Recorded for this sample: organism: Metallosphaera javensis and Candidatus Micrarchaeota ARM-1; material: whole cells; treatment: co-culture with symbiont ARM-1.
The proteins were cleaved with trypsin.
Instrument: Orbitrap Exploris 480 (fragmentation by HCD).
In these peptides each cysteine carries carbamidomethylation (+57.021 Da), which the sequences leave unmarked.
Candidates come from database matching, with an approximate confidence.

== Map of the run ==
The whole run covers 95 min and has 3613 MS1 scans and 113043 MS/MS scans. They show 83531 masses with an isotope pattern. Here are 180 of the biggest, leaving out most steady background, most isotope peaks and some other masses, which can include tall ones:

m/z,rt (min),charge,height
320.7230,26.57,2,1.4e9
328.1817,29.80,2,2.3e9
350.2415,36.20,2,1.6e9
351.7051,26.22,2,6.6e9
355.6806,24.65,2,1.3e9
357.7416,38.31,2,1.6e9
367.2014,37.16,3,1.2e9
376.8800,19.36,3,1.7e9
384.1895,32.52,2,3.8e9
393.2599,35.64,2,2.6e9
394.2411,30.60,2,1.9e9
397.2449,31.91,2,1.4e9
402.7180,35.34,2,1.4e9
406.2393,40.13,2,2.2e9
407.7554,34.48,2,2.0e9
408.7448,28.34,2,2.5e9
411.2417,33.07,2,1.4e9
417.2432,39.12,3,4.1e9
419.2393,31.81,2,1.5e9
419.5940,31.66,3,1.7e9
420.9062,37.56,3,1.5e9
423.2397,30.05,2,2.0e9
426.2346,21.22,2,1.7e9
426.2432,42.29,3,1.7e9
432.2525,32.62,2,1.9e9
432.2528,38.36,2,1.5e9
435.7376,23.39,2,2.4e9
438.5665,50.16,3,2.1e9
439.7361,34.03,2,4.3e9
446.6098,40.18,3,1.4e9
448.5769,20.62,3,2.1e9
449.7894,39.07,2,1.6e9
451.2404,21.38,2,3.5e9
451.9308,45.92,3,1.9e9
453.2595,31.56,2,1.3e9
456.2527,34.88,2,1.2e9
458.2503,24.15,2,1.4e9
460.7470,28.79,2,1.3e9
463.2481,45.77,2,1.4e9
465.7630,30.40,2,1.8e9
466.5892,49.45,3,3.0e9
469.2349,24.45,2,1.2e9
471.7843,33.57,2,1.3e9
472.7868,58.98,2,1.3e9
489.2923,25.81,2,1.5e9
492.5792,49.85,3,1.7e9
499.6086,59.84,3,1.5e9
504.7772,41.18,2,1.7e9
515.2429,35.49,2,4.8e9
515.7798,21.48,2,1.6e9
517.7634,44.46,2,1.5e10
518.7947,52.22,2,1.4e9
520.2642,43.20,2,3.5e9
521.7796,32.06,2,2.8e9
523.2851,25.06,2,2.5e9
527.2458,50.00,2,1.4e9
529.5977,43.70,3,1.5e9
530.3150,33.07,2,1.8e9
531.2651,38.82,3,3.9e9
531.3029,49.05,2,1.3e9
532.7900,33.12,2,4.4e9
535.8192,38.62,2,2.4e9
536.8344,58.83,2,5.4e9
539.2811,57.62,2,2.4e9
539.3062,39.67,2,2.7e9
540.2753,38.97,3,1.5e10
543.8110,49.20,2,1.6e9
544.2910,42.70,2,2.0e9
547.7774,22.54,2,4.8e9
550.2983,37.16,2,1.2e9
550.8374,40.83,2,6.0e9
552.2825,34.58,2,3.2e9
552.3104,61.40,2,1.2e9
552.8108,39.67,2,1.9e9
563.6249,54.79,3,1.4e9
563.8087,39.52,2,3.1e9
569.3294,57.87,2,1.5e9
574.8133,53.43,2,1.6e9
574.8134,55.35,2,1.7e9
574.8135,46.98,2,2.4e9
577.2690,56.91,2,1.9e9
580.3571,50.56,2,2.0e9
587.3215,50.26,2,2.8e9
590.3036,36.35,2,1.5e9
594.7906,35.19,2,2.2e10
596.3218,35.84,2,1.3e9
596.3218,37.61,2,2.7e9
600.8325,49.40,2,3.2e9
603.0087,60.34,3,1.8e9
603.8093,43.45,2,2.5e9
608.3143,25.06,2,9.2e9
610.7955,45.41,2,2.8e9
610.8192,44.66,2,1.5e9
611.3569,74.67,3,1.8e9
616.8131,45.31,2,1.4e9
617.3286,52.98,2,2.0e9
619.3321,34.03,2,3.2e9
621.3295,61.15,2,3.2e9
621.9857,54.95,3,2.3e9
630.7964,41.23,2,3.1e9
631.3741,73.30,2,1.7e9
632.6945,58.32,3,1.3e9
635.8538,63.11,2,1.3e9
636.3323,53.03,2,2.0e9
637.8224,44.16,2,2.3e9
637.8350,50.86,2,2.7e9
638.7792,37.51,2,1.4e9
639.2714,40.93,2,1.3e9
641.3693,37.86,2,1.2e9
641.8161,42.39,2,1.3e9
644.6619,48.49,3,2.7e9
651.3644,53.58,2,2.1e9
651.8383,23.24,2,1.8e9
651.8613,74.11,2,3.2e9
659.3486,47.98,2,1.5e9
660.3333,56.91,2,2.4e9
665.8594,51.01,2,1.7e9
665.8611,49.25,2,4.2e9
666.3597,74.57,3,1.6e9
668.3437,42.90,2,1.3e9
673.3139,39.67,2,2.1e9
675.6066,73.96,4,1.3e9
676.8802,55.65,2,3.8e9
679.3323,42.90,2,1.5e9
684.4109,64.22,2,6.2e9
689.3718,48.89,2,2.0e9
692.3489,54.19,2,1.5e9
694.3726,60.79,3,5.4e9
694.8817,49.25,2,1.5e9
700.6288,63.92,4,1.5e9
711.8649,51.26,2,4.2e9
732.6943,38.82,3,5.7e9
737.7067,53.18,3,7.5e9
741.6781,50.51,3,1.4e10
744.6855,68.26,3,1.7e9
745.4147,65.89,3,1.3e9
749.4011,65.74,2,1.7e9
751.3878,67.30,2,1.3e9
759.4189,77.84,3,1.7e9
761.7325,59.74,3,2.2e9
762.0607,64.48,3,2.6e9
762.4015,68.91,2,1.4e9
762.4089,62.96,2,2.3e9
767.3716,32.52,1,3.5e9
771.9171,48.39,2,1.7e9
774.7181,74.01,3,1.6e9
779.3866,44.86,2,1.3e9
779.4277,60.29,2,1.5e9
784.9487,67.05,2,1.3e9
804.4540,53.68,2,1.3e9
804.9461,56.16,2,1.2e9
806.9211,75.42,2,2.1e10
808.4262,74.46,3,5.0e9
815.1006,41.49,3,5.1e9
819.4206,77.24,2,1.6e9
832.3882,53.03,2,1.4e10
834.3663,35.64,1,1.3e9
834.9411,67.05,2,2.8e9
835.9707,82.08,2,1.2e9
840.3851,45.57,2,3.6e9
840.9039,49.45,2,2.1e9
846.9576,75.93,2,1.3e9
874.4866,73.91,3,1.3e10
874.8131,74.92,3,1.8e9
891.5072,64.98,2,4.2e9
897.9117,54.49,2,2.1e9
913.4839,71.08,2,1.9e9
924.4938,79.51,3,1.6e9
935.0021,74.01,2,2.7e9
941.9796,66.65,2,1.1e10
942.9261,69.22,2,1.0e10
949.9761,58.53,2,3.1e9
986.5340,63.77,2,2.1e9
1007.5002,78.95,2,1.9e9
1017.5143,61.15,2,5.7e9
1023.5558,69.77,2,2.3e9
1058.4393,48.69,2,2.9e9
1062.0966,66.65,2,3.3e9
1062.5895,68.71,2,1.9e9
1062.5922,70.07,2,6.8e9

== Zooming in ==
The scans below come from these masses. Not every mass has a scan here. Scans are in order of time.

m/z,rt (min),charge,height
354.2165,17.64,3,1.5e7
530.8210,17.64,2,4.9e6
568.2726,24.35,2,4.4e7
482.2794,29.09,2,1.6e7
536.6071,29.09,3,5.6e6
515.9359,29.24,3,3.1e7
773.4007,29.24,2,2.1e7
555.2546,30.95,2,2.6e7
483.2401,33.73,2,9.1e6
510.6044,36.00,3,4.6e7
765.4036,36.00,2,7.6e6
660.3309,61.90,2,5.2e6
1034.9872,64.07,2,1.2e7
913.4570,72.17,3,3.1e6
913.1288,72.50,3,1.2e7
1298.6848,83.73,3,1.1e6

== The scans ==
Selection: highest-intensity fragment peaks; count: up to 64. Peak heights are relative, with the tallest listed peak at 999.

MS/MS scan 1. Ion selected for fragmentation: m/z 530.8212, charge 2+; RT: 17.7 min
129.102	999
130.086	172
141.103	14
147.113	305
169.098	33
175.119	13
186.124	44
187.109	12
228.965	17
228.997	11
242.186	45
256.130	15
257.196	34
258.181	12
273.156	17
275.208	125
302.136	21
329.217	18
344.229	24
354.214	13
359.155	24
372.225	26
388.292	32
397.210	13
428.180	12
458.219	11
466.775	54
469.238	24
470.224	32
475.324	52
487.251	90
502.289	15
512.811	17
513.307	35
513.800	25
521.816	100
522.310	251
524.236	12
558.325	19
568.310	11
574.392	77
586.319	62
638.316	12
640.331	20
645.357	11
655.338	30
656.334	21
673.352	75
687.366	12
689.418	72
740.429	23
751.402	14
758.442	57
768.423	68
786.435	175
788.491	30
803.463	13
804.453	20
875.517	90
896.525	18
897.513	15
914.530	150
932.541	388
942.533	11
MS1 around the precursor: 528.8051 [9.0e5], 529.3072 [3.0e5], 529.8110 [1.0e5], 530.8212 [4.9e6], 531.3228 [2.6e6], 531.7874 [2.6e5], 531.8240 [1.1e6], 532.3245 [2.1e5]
Identified fragments:
147.113	y1 +K
275.208	y2 +K
388.292	y3 +L
475.324	y4 +S
574.392	y5 +V
689.418	y6 +D
788.491	y7 +V
875.517	y8 +S
932.541	y9 +G
466.775	y9++
186.124	b2 +KG
273.156	b3 +S
372.225	b4 +V
487.251	b5 +D
586.319	b6 +V
673.352	b7 +S
786.435	b8 +L
914.530	b9 +K
129.102	y1-H2O
130.086	y1-NH3
257.196	y2-H2O
258.181	y2-NH3
169.098	b2-NH3
256.130	b3-NH3
354.214	b4-H2O
469.238	b5-H2O
470.224	b5-NH3
568.310	b6-H2O
655.338	b7-H2O
768.423	b8-H2O
896.525	b9-H2O
344.229	a4
558.325	a6
645.357	a7
758.442	a8
521.816	parent-H2O++
522.310	parent-NH3++
187.109	SV internal
242.186	LK internal
302.136	SVD internal
329.217	SLK internal
359.155	GSVD internal
Interpretation: KGSVDVSLKK - almost certain

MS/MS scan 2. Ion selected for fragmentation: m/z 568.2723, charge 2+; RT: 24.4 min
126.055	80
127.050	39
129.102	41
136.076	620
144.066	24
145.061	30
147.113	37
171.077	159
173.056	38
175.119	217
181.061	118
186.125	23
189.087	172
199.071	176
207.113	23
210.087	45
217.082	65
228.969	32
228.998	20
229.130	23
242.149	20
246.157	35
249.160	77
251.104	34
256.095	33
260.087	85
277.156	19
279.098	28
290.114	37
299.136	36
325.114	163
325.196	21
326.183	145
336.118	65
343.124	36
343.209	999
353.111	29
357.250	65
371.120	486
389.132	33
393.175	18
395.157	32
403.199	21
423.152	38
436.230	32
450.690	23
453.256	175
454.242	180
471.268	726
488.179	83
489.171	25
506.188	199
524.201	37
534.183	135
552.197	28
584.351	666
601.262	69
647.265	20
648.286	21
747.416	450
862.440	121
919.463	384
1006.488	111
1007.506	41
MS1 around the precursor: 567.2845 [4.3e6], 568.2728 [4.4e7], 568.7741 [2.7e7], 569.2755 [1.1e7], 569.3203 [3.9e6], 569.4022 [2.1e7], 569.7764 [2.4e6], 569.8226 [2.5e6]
Identified fragments:
175.119	y1 +R
246.157	y2 +A
343.209	y3 +P
471.268	y4 +Q
584.351	y5 +I
747.416	y6 +Y
862.440	y7 +D
919.463	y8 +G
1006.488	y9 +S
217.082	b2 +ES
389.132	b4 +GD
552.197	b5 +Y
229.130	y2-NH3
325.196	y3-H2O
326.183	y3-NH3
453.256	y4-H2O
454.242	y4-NH3
199.071	b2-H2O
256.095	b3-H2O
371.120	b4-H2O
534.183	b5-H2O
647.265	b6-H2O
189.087	a2
524.201	a5
127.050	SG-H2O internal
145.061	SG internal
173.056	GD internal
242.149	IQ internal
249.160	YI-CO internal
251.104	DY-CO internal
260.087	SGD internal
277.156	YI internal
279.098	DY internal
336.118	GDY internal
423.152	SGDY internal
136.076	Imm-Y
Interpretation: ESGDYIQPAR - almost certain

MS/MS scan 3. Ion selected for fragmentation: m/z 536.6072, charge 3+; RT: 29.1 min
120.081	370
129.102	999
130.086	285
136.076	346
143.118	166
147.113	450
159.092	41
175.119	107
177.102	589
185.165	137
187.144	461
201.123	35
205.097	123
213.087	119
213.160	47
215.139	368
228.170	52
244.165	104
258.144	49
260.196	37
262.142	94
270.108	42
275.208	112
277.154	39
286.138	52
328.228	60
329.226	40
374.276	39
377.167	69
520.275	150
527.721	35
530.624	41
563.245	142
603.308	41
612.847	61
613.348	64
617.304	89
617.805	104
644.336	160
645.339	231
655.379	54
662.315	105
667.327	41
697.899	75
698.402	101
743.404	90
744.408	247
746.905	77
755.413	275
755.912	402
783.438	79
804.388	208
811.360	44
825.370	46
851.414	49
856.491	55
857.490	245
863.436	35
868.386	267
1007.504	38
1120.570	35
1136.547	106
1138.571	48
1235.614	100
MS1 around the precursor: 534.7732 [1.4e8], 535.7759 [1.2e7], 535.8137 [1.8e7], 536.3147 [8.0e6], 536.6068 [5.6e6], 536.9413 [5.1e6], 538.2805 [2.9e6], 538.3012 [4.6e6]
Identified fragments:
147.113	y1 +K
262.142	y2 +D
377.167	y3 +D
563.245	y4 +W
662.315	y5 +V
825.370	y6 +Y
213.160	b2 +IV
655.379	b6
783.438	b7 +Q
129.102	y1-H2O
130.086	y1-NH3
185.165	a2
136.076	Imm-Y
159.092	Imm-W
Interpretation: IVK[Methyl]GENQYVWDDK - more likely than not; or IVKGE[Methyl]NQYVWDDK - less likely

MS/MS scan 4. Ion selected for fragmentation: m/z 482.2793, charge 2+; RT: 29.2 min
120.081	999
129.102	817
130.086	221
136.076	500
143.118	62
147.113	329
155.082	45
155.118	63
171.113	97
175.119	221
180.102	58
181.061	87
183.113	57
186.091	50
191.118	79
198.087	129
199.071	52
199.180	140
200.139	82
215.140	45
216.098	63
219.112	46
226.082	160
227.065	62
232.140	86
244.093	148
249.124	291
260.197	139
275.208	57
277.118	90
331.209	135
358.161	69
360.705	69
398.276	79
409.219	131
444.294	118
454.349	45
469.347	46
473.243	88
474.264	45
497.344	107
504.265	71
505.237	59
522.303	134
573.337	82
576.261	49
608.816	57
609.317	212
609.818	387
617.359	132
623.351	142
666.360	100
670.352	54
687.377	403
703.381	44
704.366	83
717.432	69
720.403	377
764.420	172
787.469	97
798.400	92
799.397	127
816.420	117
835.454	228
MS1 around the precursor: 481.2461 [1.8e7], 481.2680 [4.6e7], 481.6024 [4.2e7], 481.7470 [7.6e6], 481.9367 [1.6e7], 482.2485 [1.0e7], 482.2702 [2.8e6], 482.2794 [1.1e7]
Identified fragments:
147.113	y1 +K
260.197	y2 +I
504.265	y4 +DE
617.359	y5 +I
764.420	y6 +F
835.454	y7 +A
200.139	b2 +KA
704.366	b6
409.219	b7++ +I
129.102	y1-H2O
130.086	y1-NH3
183.113	b2-NH3
358.161	IDE internal
120.081	Imm-F
Interpretation: KAFIDEIK - almost certain

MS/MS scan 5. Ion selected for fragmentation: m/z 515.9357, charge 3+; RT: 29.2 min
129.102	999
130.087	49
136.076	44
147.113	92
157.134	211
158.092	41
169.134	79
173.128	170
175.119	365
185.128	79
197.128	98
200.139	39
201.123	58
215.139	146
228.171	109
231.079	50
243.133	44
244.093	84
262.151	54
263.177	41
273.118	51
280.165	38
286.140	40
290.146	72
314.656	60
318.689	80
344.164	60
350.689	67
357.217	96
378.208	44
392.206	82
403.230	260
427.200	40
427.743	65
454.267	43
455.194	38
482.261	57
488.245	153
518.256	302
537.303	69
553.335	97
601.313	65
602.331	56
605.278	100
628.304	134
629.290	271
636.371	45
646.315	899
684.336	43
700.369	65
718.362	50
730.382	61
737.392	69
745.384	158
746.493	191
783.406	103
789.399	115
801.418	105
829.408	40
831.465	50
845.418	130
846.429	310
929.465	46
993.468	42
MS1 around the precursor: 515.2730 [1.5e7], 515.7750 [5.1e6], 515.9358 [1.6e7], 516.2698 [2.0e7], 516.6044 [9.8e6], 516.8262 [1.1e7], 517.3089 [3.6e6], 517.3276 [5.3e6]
Identified fragments:
175.119	y1 +R
290.146	y2 +D
403.230	y3 +L
518.256	y4 +D
646.315	y5 +Q
745.384	y6 +V
846.429	y7 +T
993.468	y8 +M[Oxidation]
228.171	b2 +VK
357.217	b3 +E
454.267	b4 +P
553.335	b5 +V
700.369	b6 +M[Oxidation]
350.689	b6++
801.418	b7 +T
158.092	y1-NH3
273.118	y2-NH3
628.304	y5-H2O
629.290	y5-NH3
314.656	y5-H2O++
829.408	y7-NH3
929.465	y8-CH4SO
636.371	b6-CH4SO
783.406	b7-H2O
392.206	b7-H2O++
169.134	PV-CO internal
173.128	TV-CO internal
197.128	PV internal
201.123	TV internal
244.093	QD internal
344.164	PVM[Oxidation] internal
Interpretation: VKEPVM[Oxidation]TVQDLDR - almost certain

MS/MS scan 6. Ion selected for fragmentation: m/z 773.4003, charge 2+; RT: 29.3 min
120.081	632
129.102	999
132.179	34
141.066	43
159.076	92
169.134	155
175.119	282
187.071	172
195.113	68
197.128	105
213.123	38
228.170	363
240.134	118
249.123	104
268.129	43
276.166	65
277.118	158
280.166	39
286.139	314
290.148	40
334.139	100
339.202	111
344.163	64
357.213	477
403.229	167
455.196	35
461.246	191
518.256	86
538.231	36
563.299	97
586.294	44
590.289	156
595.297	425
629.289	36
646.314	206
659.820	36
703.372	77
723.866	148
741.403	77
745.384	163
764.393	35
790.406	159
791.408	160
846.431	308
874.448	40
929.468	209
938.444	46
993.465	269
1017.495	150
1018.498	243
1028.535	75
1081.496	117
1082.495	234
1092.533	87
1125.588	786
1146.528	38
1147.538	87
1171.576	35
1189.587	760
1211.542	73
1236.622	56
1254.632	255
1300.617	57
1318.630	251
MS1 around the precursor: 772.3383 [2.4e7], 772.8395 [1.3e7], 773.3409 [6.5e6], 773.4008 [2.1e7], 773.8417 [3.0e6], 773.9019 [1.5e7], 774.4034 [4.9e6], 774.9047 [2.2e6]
Same neutral mass as scan 5, in a different charge state and at about the same time. Recurring here: that scan's y1, y2, y3, y4, y5, y6, y7 and y8.
Identified fragments:
175.119	y1 +R
290.148	y2 +D
403.229	y3 +L
518.256	y4 +D
646.314	y5 +Q
745.384	y6 +V
846.431	y7 +T
993.465	y8 +M[Oxidation]
1092.533	y9 +V
1189.587	y10 +P
595.297	y10++
1318.630	y11 +E
659.820	y11++
723.866	y12++ +K
228.170	b2 +VK
357.213	b3 +E
1028.535	b9
629.289	y5-NH3
929.468	y8-CH4SO
1125.588	y10-CH4SO
1171.576	y10-H2O
563.299	y10-CH4SO++
586.294	y10-H2O++
1254.632	y11-CH4SO
1300.617	y11-H2O
339.202	b3-H2O
741.403	parent-CH4SO++
764.393	parent-H2O++
169.134	PV-CO internal
197.128	PV internal
344.163	PVM[Oxidation] internal
Interpretation: VKEPVM[Oxidation]TVQDLDR - almost certain
Looks chimeric with: GEFESGM[Oxidation]SLEGQTR (2+, m/z 772.34): b2 187.071, y2 276.166, b3 334.139, y4 461.246, y5 590.289, y6 703.372, y7 790.406, y10 1081.496

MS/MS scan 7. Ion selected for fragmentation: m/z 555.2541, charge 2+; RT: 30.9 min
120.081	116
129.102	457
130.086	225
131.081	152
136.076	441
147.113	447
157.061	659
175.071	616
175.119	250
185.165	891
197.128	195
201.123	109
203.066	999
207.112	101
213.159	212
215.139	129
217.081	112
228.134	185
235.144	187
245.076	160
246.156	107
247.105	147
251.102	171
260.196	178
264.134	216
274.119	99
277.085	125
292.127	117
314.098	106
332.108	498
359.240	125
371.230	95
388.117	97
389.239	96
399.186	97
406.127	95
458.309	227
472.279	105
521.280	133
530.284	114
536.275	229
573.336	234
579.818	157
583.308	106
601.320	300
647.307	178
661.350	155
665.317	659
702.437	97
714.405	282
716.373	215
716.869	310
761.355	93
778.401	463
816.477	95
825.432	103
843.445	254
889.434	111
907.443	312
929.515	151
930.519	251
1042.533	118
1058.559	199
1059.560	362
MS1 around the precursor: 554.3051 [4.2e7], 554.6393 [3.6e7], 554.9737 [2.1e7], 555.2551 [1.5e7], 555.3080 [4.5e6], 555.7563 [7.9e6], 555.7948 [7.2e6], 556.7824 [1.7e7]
Identified fragments:
147.113	y1 +K
260.196	y2 +L
389.239	y3 +E
536.275	y4 +M[Oxidation]
665.317	y5 +E
778.401	y6 +I
907.443	y7 +E
203.066	b2 +SD
332.108	b3 +E
129.102	y1-H2O
130.086	y1-NH3
371.230	y3-H2O
472.279	y4-CH4SO
601.320	y5-CH4SO
647.307	y5-H2O
714.405	y6-CH4SO
843.445	y7-CH4SO
889.434	y7-H2O
314.098	b3-H2O
175.071	a2
388.117	EM[Oxidation]E-H2O internal
406.127	EM[Oxidation]E internal
Interpretation: SDEIEM[Oxidation]ELK - almost certain

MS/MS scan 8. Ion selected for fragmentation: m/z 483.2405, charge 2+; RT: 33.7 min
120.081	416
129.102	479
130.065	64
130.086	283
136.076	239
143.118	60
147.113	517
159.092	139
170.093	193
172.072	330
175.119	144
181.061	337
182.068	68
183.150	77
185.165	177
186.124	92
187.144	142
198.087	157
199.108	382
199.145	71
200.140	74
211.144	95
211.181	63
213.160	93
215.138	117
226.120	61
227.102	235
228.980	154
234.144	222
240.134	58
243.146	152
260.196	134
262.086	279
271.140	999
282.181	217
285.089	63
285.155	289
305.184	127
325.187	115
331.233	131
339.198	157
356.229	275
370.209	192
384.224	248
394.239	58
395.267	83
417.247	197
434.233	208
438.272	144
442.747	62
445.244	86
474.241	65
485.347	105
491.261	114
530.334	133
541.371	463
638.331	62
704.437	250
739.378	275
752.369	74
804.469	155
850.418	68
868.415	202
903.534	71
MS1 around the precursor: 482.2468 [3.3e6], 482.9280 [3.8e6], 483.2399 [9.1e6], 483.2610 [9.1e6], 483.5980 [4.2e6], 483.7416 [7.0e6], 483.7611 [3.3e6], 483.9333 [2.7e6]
Identified fragments:
147.113	y1 +K
234.144	y2 +S
305.184	y3 +A
491.261	y4 +W
638.331	y5 +F
739.378	y6 +T
868.415	y7 +E
227.102	b2 +PE
129.102	y1-H2O
130.086	y1-NH3
850.418	y7-H2O
199.108	a2
120.081	Imm-F
159.092	Imm-W
Interpretation: PETFWASK - almost certain

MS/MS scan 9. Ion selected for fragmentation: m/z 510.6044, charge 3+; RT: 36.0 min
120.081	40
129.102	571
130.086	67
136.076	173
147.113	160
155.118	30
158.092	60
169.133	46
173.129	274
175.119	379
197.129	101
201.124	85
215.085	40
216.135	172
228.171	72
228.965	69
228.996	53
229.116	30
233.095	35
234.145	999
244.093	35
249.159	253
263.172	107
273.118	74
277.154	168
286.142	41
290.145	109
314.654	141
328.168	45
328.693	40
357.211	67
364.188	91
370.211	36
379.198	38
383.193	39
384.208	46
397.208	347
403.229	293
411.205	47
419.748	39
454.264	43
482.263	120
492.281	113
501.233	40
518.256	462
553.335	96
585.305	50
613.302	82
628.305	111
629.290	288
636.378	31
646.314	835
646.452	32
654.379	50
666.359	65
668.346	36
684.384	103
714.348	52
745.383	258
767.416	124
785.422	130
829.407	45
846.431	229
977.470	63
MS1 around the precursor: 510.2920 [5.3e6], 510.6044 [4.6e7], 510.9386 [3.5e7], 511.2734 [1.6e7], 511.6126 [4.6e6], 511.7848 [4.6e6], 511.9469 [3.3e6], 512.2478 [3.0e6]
Relative to scan 5, the neutral mass is about 15.99 Da lighter. The peaks in common include scan 5's b5, y1, y2, y3, y4, y5, y6 and y7. Shifted by that mass: scan 5's b7 to 785.422, y8 to 977.470.
Identified fragments:
175.119	y1 +R
290.145	y2 +D
403.229	y3 +L
518.256	y4 +D
646.314	y5 +Q
745.383	y6 +V
846.431	y7 +T
977.470	y8 +M
228.171	b2 +VK
357.211	b3 +E
454.264	b4 +P
553.335	b5 +V
785.422	b7 +MT
158.092	y1-NH3
273.118	y2-NH3
501.233	y4-NH3
628.305	y5-H2O
629.290	y5-NH3
314.654	y5-H2O++
364.188	y6-H2O++
829.407	y7-NH3
666.359	b6-H2O
767.416	b7-H2O
384.208	b7-H2O++
169.133	PV-CO internal
173.129	TV-CO internal
197.129	PV internal
201.124	TV internal
215.085	MT-H2O internal
229.116	DL internal
233.095	MT internal
244.093	QD internal
328.168	PVM internal
Interpretation: VKEPVMTVQDLDR - almost certain

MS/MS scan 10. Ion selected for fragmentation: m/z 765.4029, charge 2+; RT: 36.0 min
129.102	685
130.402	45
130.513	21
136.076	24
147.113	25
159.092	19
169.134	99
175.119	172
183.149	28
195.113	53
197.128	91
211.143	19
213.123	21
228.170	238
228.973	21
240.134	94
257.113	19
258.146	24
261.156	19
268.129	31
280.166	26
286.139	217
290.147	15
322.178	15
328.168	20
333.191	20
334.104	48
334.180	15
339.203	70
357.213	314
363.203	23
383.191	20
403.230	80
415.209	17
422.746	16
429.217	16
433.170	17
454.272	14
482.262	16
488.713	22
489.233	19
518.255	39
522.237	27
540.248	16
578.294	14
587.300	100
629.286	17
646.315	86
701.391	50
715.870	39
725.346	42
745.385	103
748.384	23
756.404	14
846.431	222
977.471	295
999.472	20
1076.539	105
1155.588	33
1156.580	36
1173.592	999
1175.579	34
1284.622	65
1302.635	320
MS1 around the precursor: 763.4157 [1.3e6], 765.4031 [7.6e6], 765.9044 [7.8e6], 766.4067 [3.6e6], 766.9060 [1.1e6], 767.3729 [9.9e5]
Same neutral mass as scan 9, at another charge and at about the same time. Recurring here: that scan's y1, y2, y3, y4, y5, y6, y7 and y8.
Identified fragments:
175.119	y1 +R
290.147	y2 +D
403.230	y3 +L
518.255	y4 +D
646.315	y5 +Q
745.385	y6 +V
846.431	y7 +T
977.471	y8 +M
1076.539	y9 +V
1173.592	y10 +P
587.300	y10++
1302.635	y11 +E
715.870	y12++ +K
228.170	b2 +VK
357.213	b3 +E
629.286	y5-NH3
415.209	y7-NH3++
1155.588	y10-H2O
578.294	y10-H2O++
1284.622	y11-H2O
211.143	b2-NH3
339.203	b3-H2O
334.180	b6-NH3++
756.404	parent-H2O++
169.134	PV-CO internal
197.128	PV internal
240.134	KE-H2O internal
258.146	KE internal
328.168	PVM internal
429.217	PVMT internal
Interpretation: VKEPVMTVQDLDR - almost certain

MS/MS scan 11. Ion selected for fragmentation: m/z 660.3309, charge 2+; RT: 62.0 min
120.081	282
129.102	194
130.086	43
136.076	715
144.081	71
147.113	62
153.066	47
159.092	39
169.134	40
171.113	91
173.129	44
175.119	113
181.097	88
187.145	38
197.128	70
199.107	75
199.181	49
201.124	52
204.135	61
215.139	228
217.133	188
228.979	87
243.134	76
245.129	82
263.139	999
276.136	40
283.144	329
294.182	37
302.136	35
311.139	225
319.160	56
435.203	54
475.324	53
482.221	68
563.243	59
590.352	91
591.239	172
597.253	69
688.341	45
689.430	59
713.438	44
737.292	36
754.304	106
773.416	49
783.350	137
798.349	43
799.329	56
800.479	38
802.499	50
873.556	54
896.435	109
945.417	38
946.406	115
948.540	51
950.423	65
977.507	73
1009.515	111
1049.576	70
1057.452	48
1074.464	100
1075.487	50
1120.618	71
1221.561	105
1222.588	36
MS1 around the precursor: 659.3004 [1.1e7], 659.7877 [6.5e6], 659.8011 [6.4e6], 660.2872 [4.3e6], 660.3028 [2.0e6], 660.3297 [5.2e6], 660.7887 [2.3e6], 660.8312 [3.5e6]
Identified fragments:
147.113	y1 +K
204.135	y2 +G
319.160	y3 +D
482.221	y4 +Y
597.253	y5 +D
783.350	y7 +SV
896.435	y8 +L
1009.515	y9 +L
311.139	b2 +YF
129.102	y1-H2O
130.086	y1-NH3
302.136	y3-NH3
283.144	a2
120.081	Imm-F
136.076	Imm-Y
Interpretation: YFLLSVDYDGK - almost certain

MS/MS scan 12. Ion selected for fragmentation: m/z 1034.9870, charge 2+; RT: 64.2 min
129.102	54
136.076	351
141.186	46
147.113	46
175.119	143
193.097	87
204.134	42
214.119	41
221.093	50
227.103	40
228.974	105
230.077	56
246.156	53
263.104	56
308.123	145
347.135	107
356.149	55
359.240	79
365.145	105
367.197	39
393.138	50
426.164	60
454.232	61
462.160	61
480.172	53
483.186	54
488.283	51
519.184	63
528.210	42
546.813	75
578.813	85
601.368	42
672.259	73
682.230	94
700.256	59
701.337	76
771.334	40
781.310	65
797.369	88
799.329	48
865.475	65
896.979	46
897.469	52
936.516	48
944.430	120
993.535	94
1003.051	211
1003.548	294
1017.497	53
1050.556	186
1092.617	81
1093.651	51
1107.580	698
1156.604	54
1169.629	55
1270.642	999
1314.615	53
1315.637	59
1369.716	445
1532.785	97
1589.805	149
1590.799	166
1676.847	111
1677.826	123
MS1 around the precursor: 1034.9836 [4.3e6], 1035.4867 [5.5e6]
Identified fragments:
147.113	y1 +K
204.134	y2 +G
367.197	y3 +Y
454.232	y4 +S
797.369	y7 +DDI
944.430	y8 +F
1314.615	y11 +EQI
214.119	b2 +VN
129.102	y1-H2O
136.076	Imm-Y
Interpretation: VNSPEEVEQIFDDISYGK - highly likely

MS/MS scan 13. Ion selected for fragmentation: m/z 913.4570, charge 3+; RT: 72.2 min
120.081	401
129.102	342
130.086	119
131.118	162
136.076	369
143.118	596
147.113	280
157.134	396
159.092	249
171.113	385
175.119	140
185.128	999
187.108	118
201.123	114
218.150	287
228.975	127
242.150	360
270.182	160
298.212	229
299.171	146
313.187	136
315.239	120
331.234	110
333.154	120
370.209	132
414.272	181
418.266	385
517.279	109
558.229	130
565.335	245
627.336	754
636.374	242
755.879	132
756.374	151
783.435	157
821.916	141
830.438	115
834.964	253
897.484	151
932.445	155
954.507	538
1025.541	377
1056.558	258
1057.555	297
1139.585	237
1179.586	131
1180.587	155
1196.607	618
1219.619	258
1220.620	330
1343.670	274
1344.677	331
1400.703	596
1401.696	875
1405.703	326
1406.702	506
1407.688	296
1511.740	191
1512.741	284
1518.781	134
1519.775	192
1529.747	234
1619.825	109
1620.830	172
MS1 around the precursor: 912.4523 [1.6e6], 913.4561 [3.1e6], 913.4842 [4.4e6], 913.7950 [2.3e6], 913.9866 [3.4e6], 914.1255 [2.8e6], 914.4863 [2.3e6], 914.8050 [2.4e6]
Identified fragments:
175.119	y1 +R
627.336	y5
1057.555	y9
1220.620	y10 +Y
1406.702	y11 +W
1519.775	y12 +I
1620.830	y13 +T
171.113	b2 +GI
270.182	b3 +V
1219.619	b12
1518.781	b14 +IW
143.118	a2
299.171	ANL internal
120.081	Imm-F
136.076	Imm-Y
159.092	Imm-W
Interpretation: GIVSQYDGANLTIWYSTQ[Deamidated]IPHFAR - highly likely

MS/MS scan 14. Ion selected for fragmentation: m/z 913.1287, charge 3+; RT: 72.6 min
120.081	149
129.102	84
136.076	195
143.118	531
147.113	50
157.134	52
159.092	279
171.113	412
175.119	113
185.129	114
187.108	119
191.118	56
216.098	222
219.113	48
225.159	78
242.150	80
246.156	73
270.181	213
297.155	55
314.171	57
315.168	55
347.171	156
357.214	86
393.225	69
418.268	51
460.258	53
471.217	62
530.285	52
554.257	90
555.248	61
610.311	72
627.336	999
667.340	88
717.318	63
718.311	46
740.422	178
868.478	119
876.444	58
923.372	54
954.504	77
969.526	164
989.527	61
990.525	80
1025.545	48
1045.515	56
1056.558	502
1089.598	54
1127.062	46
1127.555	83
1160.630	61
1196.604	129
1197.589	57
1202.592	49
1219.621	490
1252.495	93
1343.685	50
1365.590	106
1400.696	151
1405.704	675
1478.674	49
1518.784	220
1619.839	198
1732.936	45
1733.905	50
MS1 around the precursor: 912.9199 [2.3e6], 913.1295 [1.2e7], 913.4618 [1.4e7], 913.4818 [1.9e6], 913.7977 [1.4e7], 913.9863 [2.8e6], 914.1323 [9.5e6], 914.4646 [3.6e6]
Relative to scan 13, the neutral mass is about 0.98 Da lighter. The peaks in common include that scan's b2, b3, y1 and y5. Moved by the same mass: that scan's y9 to 1056.558, y10 to 1219.621, y11 to 1405.704, y13 to 1619.839.
Identified fragments:
175.119	y1 +R
246.156	y2 +A
393.225	y3 +F
530.285	y4 +H
627.336	y5 +P
314.171	y5++
740.422	y6 +I
868.478	y7 +Q
969.526	y8 +T
1056.558	y9 +S
1219.621	y10 +Y
610.311	y10++
1405.704	y11 +W
1619.839	y13 +TI
1732.936	y14 +L
1045.515	y18++
1127.062	y19++ +Y
171.113	b2 +GI
270.181	b3 +V
357.214	b4 +S
143.118	a2
187.108	VS internal
191.118	FA-CO internal
216.098	SQ internal
219.113	FA internal
242.150	QI internal
297.155	VSQ-H2O internal
315.168	VSQ internal
120.081	Imm-F
136.076	Imm-Y
159.092	Imm-W
1127.555	y19++ M+1
Interpretation: GIVSQYDGANLTIWYSTQIPHFAR - almost certain

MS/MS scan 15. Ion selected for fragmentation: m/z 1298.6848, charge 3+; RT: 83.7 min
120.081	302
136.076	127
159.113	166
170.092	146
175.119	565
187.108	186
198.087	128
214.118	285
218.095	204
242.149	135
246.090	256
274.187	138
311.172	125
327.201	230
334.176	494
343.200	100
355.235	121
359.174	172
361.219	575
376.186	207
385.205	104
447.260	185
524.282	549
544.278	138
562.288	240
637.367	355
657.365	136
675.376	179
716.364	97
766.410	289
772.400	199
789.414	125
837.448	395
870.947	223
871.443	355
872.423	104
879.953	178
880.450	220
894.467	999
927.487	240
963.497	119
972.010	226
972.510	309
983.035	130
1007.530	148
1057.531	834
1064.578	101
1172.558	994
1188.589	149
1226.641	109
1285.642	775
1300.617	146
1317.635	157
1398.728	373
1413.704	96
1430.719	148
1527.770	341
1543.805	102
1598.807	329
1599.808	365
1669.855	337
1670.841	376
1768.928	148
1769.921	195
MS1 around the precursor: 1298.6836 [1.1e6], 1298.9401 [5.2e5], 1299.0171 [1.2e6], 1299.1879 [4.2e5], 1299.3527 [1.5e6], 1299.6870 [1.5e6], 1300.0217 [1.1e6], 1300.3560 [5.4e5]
Identified fragments: none
Interpretation: no reliable match

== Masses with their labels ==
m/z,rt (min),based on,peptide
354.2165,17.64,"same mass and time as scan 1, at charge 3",KGSVDVSLKK
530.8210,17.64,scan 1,KGSVDVSLKK
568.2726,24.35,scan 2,ESGDYIQPAR
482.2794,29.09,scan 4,KAFIDEIK
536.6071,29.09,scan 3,IVK[Methyl]GENQYVWDDK (site uncertain)
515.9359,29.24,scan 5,VKEPVM[Oxidation]TVQDLDR
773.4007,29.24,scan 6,VKEPVM[Oxidation]TVQDLDR
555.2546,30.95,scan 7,SDEIEM[Oxidation]ELK
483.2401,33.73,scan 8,PETFWASK
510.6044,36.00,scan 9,VKEPVMTVQDLDR
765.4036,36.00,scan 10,VKEPVMTVQDLDR
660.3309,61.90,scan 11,YFLLSVDYDGK
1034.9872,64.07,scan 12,VNSPEEVEQIFDDISYGK
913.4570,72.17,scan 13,GIVSQYDGANLTIWYSTQ[Deamidated]IPHFAR
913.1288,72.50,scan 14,GIVSQYDGANLTIWYSTQIPHFAR
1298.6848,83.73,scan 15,no label